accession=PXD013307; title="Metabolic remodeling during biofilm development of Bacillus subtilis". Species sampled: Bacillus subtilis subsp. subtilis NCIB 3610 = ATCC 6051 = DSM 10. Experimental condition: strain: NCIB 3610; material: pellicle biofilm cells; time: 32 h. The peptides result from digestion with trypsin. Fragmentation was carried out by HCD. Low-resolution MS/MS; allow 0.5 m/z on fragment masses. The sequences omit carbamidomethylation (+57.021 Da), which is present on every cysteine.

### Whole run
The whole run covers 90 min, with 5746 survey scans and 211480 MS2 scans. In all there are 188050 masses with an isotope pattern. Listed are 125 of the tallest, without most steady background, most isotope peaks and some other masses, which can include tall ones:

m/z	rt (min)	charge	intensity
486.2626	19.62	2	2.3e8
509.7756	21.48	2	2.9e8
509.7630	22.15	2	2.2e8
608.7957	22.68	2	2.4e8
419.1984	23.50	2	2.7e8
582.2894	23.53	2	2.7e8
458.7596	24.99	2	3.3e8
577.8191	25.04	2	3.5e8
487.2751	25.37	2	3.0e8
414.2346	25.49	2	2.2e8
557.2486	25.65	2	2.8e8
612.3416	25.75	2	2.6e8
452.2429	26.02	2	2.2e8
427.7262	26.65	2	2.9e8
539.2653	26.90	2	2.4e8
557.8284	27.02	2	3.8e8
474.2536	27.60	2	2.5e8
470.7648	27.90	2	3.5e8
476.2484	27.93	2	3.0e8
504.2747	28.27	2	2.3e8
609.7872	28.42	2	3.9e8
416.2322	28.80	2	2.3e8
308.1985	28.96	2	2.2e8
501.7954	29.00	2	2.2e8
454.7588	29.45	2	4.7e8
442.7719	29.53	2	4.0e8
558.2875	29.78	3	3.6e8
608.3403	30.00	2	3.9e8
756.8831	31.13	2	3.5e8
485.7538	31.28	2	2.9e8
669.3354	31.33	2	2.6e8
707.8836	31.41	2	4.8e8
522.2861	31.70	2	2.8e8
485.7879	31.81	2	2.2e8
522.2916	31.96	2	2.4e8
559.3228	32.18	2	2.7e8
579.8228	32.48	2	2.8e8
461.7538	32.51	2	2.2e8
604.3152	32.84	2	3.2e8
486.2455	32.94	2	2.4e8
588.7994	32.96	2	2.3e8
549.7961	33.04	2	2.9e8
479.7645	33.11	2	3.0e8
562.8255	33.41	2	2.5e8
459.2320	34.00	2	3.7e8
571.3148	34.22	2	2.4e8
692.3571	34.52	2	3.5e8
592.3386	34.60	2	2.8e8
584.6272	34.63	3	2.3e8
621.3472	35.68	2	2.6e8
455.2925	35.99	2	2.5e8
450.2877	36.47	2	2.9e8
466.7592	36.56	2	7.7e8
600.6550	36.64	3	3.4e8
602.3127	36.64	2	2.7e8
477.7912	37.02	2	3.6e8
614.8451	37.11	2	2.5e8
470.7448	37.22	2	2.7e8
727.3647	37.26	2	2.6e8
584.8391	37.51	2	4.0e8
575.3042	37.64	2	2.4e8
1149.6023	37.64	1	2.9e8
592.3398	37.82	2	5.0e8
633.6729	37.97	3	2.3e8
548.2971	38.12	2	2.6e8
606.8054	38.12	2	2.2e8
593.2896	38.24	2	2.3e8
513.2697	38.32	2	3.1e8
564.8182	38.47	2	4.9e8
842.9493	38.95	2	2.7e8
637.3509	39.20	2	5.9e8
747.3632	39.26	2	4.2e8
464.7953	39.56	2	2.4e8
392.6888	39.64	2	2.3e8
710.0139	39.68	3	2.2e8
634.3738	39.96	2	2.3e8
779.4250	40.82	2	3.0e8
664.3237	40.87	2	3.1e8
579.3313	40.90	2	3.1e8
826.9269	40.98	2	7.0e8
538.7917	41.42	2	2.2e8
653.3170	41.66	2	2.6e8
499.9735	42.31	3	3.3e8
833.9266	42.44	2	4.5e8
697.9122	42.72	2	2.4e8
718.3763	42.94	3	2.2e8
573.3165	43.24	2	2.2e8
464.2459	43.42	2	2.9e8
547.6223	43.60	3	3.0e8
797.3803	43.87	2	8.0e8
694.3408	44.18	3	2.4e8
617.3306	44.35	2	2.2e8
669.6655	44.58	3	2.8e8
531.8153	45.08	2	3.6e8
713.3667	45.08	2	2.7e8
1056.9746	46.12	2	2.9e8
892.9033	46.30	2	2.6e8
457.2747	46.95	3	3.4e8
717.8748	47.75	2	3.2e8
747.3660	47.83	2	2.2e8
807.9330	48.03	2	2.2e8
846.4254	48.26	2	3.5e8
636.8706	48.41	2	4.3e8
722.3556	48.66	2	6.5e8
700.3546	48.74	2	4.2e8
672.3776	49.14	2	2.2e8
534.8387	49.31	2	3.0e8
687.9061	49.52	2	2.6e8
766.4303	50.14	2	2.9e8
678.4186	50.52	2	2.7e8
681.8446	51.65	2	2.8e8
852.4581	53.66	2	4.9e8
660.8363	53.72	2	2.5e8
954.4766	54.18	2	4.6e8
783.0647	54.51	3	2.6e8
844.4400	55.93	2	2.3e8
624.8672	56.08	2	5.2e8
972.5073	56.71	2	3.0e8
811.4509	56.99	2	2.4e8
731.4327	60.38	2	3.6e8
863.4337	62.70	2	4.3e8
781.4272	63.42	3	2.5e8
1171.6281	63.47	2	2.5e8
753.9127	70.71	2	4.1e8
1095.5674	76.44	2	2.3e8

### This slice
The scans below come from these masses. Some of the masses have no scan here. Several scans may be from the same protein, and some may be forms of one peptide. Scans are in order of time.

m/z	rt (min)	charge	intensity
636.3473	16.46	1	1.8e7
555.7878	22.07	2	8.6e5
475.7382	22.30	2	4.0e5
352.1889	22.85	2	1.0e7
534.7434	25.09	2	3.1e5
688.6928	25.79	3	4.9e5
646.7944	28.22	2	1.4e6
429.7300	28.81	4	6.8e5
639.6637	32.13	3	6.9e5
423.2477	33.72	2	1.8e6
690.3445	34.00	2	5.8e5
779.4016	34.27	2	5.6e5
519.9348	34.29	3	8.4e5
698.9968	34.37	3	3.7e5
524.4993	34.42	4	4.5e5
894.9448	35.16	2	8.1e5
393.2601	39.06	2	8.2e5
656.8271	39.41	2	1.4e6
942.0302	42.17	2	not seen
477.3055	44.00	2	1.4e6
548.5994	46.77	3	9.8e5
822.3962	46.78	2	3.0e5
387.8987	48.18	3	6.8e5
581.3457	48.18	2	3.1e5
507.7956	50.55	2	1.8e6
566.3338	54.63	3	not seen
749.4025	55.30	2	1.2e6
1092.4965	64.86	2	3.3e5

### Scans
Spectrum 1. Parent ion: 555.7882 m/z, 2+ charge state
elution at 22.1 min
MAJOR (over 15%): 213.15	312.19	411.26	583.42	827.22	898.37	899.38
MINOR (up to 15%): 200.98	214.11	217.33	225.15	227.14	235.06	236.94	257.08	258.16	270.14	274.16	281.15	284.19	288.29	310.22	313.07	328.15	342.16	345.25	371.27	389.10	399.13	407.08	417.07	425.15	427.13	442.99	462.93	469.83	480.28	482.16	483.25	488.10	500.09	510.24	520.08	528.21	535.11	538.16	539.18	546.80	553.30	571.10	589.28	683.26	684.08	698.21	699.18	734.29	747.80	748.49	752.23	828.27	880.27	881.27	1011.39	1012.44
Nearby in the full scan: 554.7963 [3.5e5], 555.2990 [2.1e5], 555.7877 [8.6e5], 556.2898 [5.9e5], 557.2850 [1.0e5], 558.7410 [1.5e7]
Rank 1: VIAEDTATYK [0.99]
Source protein: Penicillin-binding protein 2B (pbpB, Q07868)
Fragment ions:
mz,ion
310.22,y2
411.26,y3
482.16,y4
583.42,y5
698.21,y6
827.22,y7
898.37,y8
1011.39,y9
213.15,b2
284.19,b3
528.21,b5
880.27,y8-H2O
510.24,b5-H2O
546.80,precursor-H2O++
699.18,y6 13C
828.27,y7 13C
899.38,y8 13C
1012.44,y9 13C

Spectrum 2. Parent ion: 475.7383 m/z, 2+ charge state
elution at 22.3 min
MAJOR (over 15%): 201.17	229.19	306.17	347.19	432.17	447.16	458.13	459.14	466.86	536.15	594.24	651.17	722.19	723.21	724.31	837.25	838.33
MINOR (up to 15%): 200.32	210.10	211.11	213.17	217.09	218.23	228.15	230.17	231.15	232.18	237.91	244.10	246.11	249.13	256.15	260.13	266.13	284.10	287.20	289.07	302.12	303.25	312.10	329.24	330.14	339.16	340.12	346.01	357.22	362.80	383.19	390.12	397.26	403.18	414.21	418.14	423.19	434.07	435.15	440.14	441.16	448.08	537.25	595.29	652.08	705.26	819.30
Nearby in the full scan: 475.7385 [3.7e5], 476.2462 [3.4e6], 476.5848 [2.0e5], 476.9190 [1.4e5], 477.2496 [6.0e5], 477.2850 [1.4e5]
Rank 1: QVEFGSAGR [0.95]
Source protein: Penicillin-binding protein 2B (pbpB, Q07868)
Fragment ions:
mz,ion
232.18,y2
303.25,y3
390.12,y4
447.16,y5
594.24,y6
723.21,y7
228.15,b2
357.22,b3
705.26,y7-H2O
210.10,b2-H2O
211.11,b2-NH3
339.16,b3-H2O
340.12,b3-NH3
329.24,a3
466.86,precursor-H2O++
448.08,y5 13C
595.29,y6 13C
724.31,y7 13C

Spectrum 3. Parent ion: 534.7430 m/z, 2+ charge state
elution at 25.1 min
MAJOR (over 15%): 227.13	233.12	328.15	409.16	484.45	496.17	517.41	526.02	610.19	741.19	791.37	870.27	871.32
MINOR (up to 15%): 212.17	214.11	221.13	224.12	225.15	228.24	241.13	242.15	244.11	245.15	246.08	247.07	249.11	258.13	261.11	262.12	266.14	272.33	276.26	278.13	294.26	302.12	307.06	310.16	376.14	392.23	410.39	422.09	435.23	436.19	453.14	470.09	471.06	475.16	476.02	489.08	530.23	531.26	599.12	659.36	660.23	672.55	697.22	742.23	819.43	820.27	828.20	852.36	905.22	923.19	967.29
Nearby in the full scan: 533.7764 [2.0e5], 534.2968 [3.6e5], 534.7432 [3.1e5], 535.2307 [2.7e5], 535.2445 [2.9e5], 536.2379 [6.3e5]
Rank 1: TPEMNSFSR [0.99]
Source protein: SPbeta prophage-derived uncharacterized protein YopK (yopK, O31927)
Fragment ions:
mz,ion
262.12,y2
409.16,y3
496.17,y4
610.19,y5
741.19,y6
870.27,y7
967.29,y8
484.45,y8++
328.15,b3
660.23,b6
244.11,y2-H2O
392.23,y3-NH3
310.16,b3-H2O
526.02,precursor-H2O++
742.23,y6 13C
871.32,y7 13C

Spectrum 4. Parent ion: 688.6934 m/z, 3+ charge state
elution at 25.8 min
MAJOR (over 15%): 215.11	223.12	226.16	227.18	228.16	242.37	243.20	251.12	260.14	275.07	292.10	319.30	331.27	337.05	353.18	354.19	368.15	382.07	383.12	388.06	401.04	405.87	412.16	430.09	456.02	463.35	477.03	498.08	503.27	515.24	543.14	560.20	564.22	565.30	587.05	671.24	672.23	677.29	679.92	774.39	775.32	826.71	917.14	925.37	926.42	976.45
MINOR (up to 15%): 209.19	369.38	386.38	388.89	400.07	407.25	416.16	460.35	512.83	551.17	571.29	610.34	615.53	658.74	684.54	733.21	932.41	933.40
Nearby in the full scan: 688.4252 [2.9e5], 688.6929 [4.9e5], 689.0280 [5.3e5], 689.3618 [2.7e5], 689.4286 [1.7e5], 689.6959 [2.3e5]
Rank 1: TIYQNKPESAGTPISASTAK [0.99]
Source protein: Penicillin-binding protein 2B (pbpB, Q07868)
Fragment ions:
mz,ion
564.22,y6
677.29,y7
774.39,y8
932.41,y10
610.34,y13++
658.74,y14++
925.37,y18++
215.11,b2
565.30,y6 13C
775.32,y8 13C

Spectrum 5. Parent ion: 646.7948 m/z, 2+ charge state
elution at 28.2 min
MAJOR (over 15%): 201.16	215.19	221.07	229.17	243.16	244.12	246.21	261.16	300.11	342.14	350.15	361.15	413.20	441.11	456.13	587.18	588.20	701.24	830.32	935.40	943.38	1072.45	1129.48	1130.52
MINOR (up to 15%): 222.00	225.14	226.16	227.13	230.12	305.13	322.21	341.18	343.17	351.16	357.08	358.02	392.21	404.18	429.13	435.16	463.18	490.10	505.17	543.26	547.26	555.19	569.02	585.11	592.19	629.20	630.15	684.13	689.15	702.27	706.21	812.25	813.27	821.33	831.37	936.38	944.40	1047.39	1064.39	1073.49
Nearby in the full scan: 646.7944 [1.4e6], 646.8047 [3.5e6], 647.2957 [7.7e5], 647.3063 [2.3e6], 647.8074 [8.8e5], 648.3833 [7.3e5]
Rank 1: DLENDNSLMNK [0.99]
Source protein: SPbeta prophage-derived uncharacterized protein YopK (yopK, O31927)
Fragment ions:
mz,ion
261.16,y2
392.21,y3
505.17,y4
592.19,y5
706.21,y6
821.33,y7
935.40,y8
1064.39,y9
229.17,b2
358.02,b3
587.18,b5
701.24,b6
243.16,y2-H2O
1047.39,y9-NH3
201.16,a2
588.20,b5 13C
702.27,b6 13C
936.38,y8 13C

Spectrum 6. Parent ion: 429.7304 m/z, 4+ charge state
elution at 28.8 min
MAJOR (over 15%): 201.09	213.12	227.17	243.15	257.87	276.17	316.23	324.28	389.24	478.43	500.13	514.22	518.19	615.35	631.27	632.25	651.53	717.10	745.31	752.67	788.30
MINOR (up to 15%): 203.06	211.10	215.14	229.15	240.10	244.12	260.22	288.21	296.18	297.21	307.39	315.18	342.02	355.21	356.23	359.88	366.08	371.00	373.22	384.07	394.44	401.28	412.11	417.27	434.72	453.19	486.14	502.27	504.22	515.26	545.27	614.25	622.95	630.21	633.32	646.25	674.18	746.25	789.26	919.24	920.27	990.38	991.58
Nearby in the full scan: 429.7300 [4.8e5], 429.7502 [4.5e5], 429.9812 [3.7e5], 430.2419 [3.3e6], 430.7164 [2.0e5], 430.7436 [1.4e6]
Rank 1: VLAMGQRPSFDPNKR [0.99]
Source protein: Penicillin-binding protein 2B (pbpB, Q07868)
Fragment ions:
mz,ion
417.27,y3
514.22,y4
257.87,y4++
373.22,y9+++
622.95,y10++
651.53,y11++
434.72,y11+++
717.10,y12++
478.43,y12+++
752.67,y13++
502.27,y13+++
213.12,b2
515.26,y4 13C

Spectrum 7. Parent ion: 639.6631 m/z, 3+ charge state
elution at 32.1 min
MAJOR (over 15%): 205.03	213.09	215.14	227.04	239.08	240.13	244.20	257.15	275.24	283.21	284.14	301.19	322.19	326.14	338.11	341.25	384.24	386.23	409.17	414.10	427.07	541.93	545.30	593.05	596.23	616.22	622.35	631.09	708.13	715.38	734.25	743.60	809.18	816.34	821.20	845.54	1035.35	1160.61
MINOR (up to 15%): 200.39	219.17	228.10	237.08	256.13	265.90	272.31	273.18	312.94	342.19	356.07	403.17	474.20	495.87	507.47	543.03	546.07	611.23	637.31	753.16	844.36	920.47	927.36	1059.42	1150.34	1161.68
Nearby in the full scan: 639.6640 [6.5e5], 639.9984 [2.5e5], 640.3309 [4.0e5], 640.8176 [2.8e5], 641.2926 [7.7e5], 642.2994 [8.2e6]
Rank 1: AQTMPDLTDQTVAAAQKK [0.99]
Source protein: Penicillin-binding protein 2B (pbpB, Q07868)
Fragment ions:
mz,ion
275.24,y2
403.17,y3
474.20,y4
545.30,y5
616.22,y6
715.38,y7
816.34,y8
1059.42,y10
1160.61,y11
637.31,y12++
743.60,y14++
809.18,y15++
301.19,b3
257.15,y2-H2O
386.23,y3-NH3
283.21,b3-H2O
414.10,b4-H2O
1161.68,y11 13C

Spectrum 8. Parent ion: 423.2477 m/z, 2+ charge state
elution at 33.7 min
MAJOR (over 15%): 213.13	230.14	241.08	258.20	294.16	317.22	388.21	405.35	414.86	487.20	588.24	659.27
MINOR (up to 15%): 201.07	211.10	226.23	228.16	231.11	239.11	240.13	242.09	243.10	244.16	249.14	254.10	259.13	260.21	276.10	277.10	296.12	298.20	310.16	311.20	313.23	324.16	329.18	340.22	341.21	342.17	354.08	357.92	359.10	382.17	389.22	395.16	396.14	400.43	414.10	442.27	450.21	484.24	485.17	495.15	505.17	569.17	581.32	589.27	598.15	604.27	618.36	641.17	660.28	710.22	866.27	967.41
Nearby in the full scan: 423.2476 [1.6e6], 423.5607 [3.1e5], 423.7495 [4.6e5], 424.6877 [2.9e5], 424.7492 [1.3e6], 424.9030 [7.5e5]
Rank 1: WATVAGLK [0.99]
Source protein: SPbeta prophage-derived uncharacterized protein YopK (yopK, O31927)
Fragment ions:
mz,ion
260.21,y2
317.22,y3
388.21,y4
487.20,y5
588.24,y6
659.27,y7
258.20,b2
240.13,b2-H2O
241.08,b2-NH3
341.21,b3-H2O
230.14,a2
389.22,y4 13C
589.27,y6 13C
660.28,y7 13C

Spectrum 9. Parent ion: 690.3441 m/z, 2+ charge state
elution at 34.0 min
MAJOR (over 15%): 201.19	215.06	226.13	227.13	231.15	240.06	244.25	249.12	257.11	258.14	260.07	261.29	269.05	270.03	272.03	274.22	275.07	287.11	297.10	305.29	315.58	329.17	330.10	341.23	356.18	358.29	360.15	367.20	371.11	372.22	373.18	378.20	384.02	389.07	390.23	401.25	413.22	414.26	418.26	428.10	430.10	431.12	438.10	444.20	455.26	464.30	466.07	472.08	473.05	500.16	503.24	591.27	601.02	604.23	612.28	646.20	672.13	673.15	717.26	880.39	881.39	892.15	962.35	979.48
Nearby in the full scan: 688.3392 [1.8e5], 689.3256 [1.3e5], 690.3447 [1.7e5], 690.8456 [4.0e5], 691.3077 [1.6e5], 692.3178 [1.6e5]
Rank 1: NGDNVYLTIDQK [0.99]
Source protein: Penicillin-binding protein 2B (pbpB, Q07868)
Fragment ions:
mz,ion
275.07,y2
390.23,y3
503.24,y4
604.23,y5
717.26,y6
880.39,y7
979.48,y8
287.11,b3
401.25,b4
500.16,b5
257.11,y2-H2O
269.05,b3-H2O
270.03,b3-NH3
384.02,b4-NH3
646.20,b6-NH3
472.08,a5
881.39,y7 13C

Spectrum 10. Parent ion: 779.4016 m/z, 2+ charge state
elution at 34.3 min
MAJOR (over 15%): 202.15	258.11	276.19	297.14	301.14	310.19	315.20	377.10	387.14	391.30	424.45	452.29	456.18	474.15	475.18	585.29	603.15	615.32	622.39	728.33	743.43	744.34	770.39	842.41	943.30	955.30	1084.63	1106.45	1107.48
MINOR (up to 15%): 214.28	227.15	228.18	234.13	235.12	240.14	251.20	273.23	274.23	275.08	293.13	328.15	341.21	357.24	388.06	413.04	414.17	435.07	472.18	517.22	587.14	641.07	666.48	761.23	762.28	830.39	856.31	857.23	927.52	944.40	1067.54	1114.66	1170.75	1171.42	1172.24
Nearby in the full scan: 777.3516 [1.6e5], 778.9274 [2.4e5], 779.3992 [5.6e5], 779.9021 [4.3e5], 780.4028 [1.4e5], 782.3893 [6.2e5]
Rank 1: NSLHYLNIEPTEK [0.99]
Source protein: Penicillin-binding protein 2B (pbpB, Q07868)
Fragment ions:
mz,ion
276.19,y2
377.10,y3
474.15,y4
603.15,y5
830.39,y7
1106.45,y9
622.39,y10++
202.15,b2
315.20,b3
452.29,b4
615.32,b5
728.33,b6
842.41,b7
1084.63,b9
258.11,y2-H2O
456.18,y4-H2O
585.29,y5-H2O
297.14,b3-H2O
435.07,b4-NH3
1067.54,b9-NH3
770.39,precursor-H2O++
475.18,y4 13C
1107.48,y9 13C

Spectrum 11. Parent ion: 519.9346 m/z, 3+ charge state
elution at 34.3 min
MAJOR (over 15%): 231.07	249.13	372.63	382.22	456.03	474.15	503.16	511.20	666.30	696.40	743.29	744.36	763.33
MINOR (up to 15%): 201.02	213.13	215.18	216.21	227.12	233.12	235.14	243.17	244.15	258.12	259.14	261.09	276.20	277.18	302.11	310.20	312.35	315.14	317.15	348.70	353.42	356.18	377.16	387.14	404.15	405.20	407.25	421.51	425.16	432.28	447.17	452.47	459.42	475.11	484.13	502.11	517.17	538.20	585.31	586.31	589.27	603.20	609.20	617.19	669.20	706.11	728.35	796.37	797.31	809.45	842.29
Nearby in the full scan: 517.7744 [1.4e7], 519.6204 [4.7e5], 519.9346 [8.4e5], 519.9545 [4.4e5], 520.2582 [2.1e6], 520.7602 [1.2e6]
The same neutral mass as scan 10, at another charge and at about the same time. Recurring here: that scan's b3, b6, b7, y2, y3, y4 and y5.
Rank 1: NSLHYLNIEPTEK [0.99]
Source protein: Penicillin-binding protein 2B (pbpB, Q07868)
Fragment ions:
mz,ion
276.20,y2
377.16,y3
474.15,y4
603.20,y5
315.14,b3
728.35,b6
842.29,b7
258.12,y2-H2O
585.31,y5-H2O
475.11,y4 13C

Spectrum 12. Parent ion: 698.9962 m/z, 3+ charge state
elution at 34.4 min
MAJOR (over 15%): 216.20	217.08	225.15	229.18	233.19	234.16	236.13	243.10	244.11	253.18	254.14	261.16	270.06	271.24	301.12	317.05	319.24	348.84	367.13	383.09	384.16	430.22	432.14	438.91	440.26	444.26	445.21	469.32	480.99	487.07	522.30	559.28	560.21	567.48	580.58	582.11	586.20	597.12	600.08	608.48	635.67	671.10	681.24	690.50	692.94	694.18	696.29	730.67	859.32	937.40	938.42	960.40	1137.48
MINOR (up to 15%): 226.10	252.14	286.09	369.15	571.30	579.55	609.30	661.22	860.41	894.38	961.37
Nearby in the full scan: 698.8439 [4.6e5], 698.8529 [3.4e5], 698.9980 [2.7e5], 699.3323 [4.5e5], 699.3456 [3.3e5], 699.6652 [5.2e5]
Rank 1: DHNNGVGWGPTTYHDGVLR [0.99]
Source protein: Penicillin-binding protein 2B (pbpB, Q07868)
Fragment ions:
mz,ion
444.26,y4
559.28,y5
696.29,y6
859.32,y7
430.22,y7++
960.40,y8
608.48,y11++
487.07,y13+++
253.18,b2
367.13,b3
319.24,b6++
694.18,b7
937.40,b9
469.32,b9++
369.15,y3-H2O
225.15,a2
270.06,y2-H2O or b5++
445.21,y4 13C
860.41,y7 13C

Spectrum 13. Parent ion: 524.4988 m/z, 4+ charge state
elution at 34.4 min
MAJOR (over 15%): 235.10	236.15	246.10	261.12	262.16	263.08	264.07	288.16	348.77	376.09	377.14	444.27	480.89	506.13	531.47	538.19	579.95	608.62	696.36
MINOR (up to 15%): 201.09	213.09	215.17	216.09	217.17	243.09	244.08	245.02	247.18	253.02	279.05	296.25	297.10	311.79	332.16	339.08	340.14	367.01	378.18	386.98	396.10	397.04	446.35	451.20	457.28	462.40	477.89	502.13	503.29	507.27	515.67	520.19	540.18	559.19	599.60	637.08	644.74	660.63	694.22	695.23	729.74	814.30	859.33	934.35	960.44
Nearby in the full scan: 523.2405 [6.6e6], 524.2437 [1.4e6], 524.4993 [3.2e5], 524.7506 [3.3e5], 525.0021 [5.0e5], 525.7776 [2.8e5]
The same neutral mass as scan 12, in a different charge state and at about the same time. The peaks in common include scan 12's b2, b3, b7, y4, y6, y7, y8 and y11++.
Rank 1: DHNNGVGWGPTTYHDGVLR [0.99]
Source protein: Penicillin-binding protein 2B (pbpB, Q07868)
Fragment ions:
mz,ion
288.16,y2
444.27,y4
696.36,y6
859.33,y7
960.44,y8
531.47,y9++
579.95,y10++
608.62,y11++
729.74,y13++
253.02,b2
367.01,b3
538.19,b5
637.08,b6
694.22,b7
235.10,b2-H2O
339.08,a3
348.77,y6++ or y9-H2O+++
480.89,y8++ or y13-H2O+++
559.19,y5 or b11-H2O++
695.23,b7 13C

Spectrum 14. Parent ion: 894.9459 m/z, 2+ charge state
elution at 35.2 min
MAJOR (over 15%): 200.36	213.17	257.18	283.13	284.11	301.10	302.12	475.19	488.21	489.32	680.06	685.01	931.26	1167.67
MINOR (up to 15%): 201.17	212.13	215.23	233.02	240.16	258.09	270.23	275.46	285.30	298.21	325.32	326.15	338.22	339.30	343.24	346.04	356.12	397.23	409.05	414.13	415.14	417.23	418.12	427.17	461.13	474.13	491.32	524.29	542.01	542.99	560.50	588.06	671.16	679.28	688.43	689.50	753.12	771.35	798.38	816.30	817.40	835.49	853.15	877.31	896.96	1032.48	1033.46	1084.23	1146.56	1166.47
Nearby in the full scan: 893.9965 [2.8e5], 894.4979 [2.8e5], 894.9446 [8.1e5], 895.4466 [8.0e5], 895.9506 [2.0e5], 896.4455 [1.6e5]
Compared with scan 7, this peptide measures about 128.09 Da lighter. Recurring here: scan 7's b3. Moved by the same mass: scan 7's y4 to 346.04 (y3 here), y5 to 417.23 (y4 here), y6 to 488.21 (y5 here), y8 to 688.43 (y7 here), y10 to 931.26 (y9 here).
Rank 1: AQTMPDLTDQTVAAAQK [0.99]
Source protein: Penicillin-binding protein 2B (pbpB, Q07868)
Fragment ions:
mz,ion
346.04,y3
417.23,y4
488.21,y5
688.43,y7
816.30,y8
931.26,y9
1032.48,y10
679.28,y13++
301.10,b3
257.18,y2-H2O
798.38,y8-H2O
283.13,b3-H2O
414.13,b4-H2O
415.14,b4-NH3
1084.23,b10-NH3
689.50,y7 13C

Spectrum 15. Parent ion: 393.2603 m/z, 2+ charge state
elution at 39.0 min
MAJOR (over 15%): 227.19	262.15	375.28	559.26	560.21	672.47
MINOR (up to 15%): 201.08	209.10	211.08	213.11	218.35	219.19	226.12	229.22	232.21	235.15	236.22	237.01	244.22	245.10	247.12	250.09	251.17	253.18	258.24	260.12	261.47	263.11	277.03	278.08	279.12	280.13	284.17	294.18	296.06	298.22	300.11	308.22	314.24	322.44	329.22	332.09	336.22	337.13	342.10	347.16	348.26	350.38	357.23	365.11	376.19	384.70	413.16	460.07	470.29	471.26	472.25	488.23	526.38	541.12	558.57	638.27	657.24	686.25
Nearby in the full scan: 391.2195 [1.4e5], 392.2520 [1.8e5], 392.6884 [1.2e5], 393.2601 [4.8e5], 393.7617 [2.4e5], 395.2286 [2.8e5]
Rank 1: LIAILDK [0.99]
Source protein: Penicillin-binding protein 2B (pbpB, Q07868)
Fragment ions:
mz,ion
262.15,y2
375.28,y3
488.23,y4
559.26,y5
672.47,y6
227.19,b2
298.22,b3
357.23,y3-H2O
471.26,y4-NH3
209.10,b2-H2O
376.19,y3 13C
560.21,y5 13C

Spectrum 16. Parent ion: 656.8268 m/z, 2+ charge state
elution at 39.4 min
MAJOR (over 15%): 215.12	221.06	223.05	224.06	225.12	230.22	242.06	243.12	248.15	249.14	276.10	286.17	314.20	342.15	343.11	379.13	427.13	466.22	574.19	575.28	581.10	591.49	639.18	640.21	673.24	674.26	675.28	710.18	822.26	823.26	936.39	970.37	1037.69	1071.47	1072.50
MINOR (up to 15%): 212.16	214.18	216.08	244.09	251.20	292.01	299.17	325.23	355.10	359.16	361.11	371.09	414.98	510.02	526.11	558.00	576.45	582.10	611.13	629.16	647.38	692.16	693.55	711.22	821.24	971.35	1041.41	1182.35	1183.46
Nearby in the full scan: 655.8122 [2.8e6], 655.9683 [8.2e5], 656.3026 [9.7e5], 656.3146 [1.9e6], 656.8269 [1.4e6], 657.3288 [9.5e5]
Rank 1: IQTFLEDSMTK [0.99]
Source protein: Penicillin-binding protein 2B (pbpB, Q07868)
Fragment ions:
mz,ion
248.15,y2
379.13,y3
466.22,y4
581.10,y5
710.18,y6
823.26,y7
970.37,y8
1071.47,y9
242.06,b2
343.11,b3
361.11,y3-H2O
225.12,b2-NH3
711.22,y6 13C
971.35,y8 13C
1072.50,y9 13C

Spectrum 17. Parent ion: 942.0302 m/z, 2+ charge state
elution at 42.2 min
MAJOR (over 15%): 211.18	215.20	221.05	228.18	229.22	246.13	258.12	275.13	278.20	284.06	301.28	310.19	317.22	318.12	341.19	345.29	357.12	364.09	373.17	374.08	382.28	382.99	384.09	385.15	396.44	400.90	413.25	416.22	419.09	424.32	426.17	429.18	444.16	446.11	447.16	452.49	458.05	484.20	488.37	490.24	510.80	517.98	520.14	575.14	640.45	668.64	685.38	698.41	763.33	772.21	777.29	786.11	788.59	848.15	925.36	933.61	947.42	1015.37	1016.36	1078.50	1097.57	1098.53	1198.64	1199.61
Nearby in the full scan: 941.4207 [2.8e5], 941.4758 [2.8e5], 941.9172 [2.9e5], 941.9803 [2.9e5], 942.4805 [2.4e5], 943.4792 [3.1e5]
Rank 1: AKEENLTPIVIGSDVAVK [0.90]
Source protein: Penicillin-binding protein 2B (pbpB, Q07868)
Fragment ions:
mz,ion
246.13,y2
317.22,y3
416.22,y4
788.59,y8
444.16,y9++
1097.57,y11
1198.64,y12
458.05,b4
685.38,b6
786.11,b7
228.18,y2-H2O
1078.50,b10-NH3

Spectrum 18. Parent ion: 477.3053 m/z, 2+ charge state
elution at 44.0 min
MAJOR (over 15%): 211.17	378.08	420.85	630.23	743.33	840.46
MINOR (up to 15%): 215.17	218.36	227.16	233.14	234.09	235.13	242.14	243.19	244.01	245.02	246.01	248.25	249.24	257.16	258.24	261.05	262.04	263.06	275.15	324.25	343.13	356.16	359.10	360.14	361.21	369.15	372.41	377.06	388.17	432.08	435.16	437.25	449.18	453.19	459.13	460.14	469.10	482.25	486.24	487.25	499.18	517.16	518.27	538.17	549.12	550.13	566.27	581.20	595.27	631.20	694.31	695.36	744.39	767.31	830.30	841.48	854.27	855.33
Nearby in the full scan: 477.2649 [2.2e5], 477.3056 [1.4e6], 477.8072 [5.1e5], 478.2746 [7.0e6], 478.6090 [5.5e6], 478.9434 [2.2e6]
Rank 1: LPLLELQK [0.99]
Source protein: SPbeta prophage-derived uncharacterized protein YopK (yopK, O31927)
Fragment ions:
mz,ion
275.15,y2
388.17,y3
517.16,y4
630.23,y5
743.33,y6
840.46,y7
420.85,y7++
211.17,b2
324.25,b3
437.25,b4
566.27,b5
499.18,y4-H2O
518.27,y4 13C
631.20,y5 13C
744.39,y6 13C
841.48,y7 13C

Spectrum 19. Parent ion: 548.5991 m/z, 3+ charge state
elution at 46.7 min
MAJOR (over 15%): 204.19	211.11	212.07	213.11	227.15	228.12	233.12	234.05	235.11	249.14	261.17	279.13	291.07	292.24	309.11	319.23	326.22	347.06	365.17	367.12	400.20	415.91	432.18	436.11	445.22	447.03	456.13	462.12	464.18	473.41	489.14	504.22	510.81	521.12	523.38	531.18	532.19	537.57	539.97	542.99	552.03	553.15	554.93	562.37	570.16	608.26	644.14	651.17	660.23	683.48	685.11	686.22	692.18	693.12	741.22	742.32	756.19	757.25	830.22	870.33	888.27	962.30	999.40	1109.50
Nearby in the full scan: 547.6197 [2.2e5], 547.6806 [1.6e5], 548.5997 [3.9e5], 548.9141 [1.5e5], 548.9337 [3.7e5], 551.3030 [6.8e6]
Rank 1: NPNPLYDFLNHDGK [0.99]
Source protein: SPbeta prophage-derived uncharacterized protein YopK (yopK, O31927)
Fragment ions:
mz,ion
204.19,y2
319.23,y3
456.13,y4
570.16,y5
683.48,y6
415.91,y7++
473.41,y8++
554.93,y9++
660.23,y11++
510.81,y13+++
212.07,b2
326.22,b3
537.57,b9++
309.11,b3-NH3
542.99,precursor-H2O+++

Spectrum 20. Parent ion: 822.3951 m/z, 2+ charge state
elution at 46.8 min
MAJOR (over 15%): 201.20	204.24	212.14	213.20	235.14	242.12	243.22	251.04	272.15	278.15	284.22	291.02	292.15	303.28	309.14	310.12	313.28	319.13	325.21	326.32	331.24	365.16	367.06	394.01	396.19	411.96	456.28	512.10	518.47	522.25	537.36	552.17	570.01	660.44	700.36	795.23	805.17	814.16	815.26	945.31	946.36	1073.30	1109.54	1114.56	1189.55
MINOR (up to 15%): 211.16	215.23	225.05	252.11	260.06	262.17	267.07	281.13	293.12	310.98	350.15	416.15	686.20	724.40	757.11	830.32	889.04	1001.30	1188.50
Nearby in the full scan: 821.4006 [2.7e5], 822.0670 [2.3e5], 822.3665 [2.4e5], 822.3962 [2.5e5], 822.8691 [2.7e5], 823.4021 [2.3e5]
Same neutral mass as scan 19, at another charge and at about the same time. The peaks in common include scan 19's b2, b3, y2, y3 and y4.
Rank 1: NPNPLYDFLNHDGK [0.99]
Source protein: SPbeta prophage-derived uncharacterized protein YopK (yopK, O31927)
Fragment ions:
mz,ion
204.24,y2
319.13,y3
456.28,y4
830.32,y7
945.31,y8
212.14,b2
326.32,b3
1188.50,b10
309.14,b3-NH3

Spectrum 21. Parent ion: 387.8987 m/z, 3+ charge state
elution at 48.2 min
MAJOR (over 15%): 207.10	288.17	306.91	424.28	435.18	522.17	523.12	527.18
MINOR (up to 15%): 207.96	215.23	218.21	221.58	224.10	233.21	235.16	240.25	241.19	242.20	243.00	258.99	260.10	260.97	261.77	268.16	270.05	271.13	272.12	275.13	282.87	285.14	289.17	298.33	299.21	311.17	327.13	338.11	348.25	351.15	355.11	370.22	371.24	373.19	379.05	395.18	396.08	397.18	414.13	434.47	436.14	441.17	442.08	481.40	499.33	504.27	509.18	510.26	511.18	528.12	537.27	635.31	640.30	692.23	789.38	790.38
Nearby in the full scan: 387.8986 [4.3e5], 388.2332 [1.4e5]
Rank 1: MKLPGISFLR [0.99]
Source protein: Penicillin-binding protein 2B (pbpB, Q07868)
Fragment ions:
mz,ion
288.17,y2
435.18,y3
522.17,y4
635.31,y5
789.38,y7
395.18,y7++
260.10,b2
373.19,b3
527.18,b5
640.30,b6
271.13,y2-NH3
509.18,b5-H2O
355.11,b3-H2O or b7-H2O++
436.14,y3 13C
523.12,y4 13C
528.12,b5 13C
790.38,y7 13C

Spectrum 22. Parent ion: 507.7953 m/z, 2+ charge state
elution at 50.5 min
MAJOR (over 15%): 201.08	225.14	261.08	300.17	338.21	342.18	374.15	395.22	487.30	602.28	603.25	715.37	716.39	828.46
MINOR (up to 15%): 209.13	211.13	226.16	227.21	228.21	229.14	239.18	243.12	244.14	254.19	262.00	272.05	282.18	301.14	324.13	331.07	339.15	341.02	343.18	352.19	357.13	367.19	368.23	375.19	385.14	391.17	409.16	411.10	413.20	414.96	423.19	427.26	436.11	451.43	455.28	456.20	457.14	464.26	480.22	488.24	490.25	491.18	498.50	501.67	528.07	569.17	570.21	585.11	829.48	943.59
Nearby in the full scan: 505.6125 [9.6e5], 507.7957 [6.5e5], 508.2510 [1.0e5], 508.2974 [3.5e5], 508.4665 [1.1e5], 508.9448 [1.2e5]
Rank 1: ADILDILNK [0.99]
Source protein: Penicillin-binding protein 2B (pbpB, Q07868)
Fragment ions:
mz,ion
261.08,y2
374.15,y3
487.30,y4
602.28,y5
715.37,y6
828.46,y7
414.96,y7++
943.59,y8
300.17,b3
413.20,b4
528.07,b5
243.12,y2-H2O
357.13,y3-NH3
282.18,b3-H2O
395.22,b4-H2O
272.05,a3
244.14,y4++ or y2-NH3
375.19,y3 13C
488.24,y4 13C
603.25,y5 13C
716.39,y6 13C
829.48,y7 13C

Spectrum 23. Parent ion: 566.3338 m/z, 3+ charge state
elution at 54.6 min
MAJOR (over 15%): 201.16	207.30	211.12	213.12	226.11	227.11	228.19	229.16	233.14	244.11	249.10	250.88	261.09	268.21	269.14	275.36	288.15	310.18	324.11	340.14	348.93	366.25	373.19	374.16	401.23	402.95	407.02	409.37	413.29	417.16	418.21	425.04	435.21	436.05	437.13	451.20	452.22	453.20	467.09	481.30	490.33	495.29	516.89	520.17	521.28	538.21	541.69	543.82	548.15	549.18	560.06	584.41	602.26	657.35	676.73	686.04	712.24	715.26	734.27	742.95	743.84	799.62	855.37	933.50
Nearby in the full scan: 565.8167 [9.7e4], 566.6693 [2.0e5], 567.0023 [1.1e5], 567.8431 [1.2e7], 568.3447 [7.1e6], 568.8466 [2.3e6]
Compared with scan 22, the neutral mass is about 682.40 Da heavier. The peaks in common include scan 22's y2, y3, y5 and y6.
Rank 1: VINLDKADILDILNK [0.99]
Source protein: Penicillin-binding protein 2B (pbpB, Q07868)
Fragment ions:
mz,ion
261.09,y2
374.16,y3
602.26,y5
715.26,y6
686.04,y12++
742.95,y13++
799.62,y14++
213.12,b2
435.21,b8++
548.15,b10++
310.18,b3-NH3
244.11,y2-NH3 or y4++

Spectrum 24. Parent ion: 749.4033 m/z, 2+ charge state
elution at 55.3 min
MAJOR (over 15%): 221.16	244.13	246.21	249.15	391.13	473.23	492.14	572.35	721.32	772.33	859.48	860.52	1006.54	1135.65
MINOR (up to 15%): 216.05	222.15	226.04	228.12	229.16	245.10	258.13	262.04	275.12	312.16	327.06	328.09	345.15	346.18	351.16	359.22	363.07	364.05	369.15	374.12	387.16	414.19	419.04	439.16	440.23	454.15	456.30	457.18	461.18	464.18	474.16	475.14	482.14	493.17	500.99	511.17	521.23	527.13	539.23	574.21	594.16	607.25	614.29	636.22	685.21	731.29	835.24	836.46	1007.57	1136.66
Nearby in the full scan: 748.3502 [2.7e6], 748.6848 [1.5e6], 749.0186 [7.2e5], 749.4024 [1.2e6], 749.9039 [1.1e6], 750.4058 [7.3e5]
Rank 1: TFNEFSSIVNIVK [0.99]
Source protein: SPbeta prophage-derived uncharacterized protein YopK (yopK, O31927)
Fragment ions:
mz,ion
246.21,y2
359.22,y3
473.23,y4
572.35,y5
772.33,y7
859.48,y8
1006.54,y9
1135.65,y10
249.15,b2
363.07,b3
492.14,b4
228.12,y2-H2O
456.30,y4-NH3
345.15,b3-H2O
346.18,b3-NH3
475.14,b4-NH3
221.16,a2
464.18,a4
493.17,b4 13C
860.52,y8 13C
1007.57,y9 13C
1136.66,y10 13C

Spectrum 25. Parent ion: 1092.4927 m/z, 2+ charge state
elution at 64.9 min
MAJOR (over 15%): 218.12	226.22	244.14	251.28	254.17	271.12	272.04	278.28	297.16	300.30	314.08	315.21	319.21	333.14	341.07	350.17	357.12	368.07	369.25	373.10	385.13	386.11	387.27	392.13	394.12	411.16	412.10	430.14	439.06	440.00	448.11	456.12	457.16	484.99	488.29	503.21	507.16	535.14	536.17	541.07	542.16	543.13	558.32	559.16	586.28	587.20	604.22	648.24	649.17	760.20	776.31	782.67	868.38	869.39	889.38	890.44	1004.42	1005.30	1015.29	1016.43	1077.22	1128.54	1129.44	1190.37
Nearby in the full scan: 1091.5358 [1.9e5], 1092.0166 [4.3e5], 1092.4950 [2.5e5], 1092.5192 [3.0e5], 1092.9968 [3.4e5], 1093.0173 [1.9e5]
Rank 1: GGYLDGTDNYIFSFMGMAPK [0.90]
Source protein: Penicillin-binding protein 2B (pbpB, Q07868)
Fragment ions:
mz,ion
244.14,y2
315.21,y3
503.21,y5
868.38,y8
1015.29,y9
1128.54,y10
278.28,b3
226.22,y2-H2O
297.16,y3-H2O
373.10,b4-H2O
488.29,b5-H2O

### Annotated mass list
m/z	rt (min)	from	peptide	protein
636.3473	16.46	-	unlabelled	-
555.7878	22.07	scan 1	VIAEDTATYK	pbpB
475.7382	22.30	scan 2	QVEFGSAGR	pbpB
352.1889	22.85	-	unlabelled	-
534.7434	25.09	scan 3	TPEMNSFSR	yopK
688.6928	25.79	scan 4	TIYQNKPESAGTPISASTAK	pbpB
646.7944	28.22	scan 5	DLENDNSLMNK	yopK
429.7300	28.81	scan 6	VLAMGQRPSFDPNKR	pbpB
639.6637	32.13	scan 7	AQTMPDLTDQTVAAAQKK	pbpB
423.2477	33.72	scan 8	WATVAGLK	yopK
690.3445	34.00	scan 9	NGDNVYLTIDQK	pbpB
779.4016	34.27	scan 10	NSLHYLNIEPTEK	pbpB
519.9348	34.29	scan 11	NSLHYLNIEPTEK	pbpB
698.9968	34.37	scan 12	DHNNGVGWGPTTYHDGVLR	pbpB
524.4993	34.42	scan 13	DHNNGVGWGPTTYHDGVLR	pbpB
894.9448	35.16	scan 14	AQTMPDLTDQTVAAAQK	pbpB
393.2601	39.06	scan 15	LIAILDK	pbpB
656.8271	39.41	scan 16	IQTFLEDSMTK	pbpB
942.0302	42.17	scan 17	AKEENLTPIVIGSDVAVK	pbpB
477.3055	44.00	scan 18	LPLLELQK	yopK
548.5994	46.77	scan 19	NPNPLYDFLNHDGK	yopK
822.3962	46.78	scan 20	NPNPLYDFLNHDGK	yopK
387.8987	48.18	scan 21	MKLPGISFLR	pbpB
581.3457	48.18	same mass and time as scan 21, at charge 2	MKLPGISFLR	pbpB
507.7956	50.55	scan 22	ADILDILNK	pbpB
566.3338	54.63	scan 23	VINLDKADILDILNK	pbpB
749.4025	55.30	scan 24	TFNEFSSIVNIVK	yopK
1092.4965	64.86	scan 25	GGYLDGTDNYIFSFMGMAPK	pbpB

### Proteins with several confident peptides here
- Scans 1, 2, 4, 6, 7, 9, 10, 11, 12, 13, 14, 15, 16, 17, 21, 22, 23 and 25: 16 peptides of Penicillin-binding protein 2B (pbpB, Q07868). These scans cover residues 72-88, 113-127, 131-139, 152-161, 233-255, 277-291, 345-363, 461-480, 520-539, 575-587 and 597-632 of its 713 residues.
- Scans 3, 5, 8, 18, 19, 20 and 24: 6 peptides of SPbeta prophage-derived uncharacterized protein YopK (yopK, O31927). These scans cover residues 11-56, 146-154 and 366-373 of its 386 residues.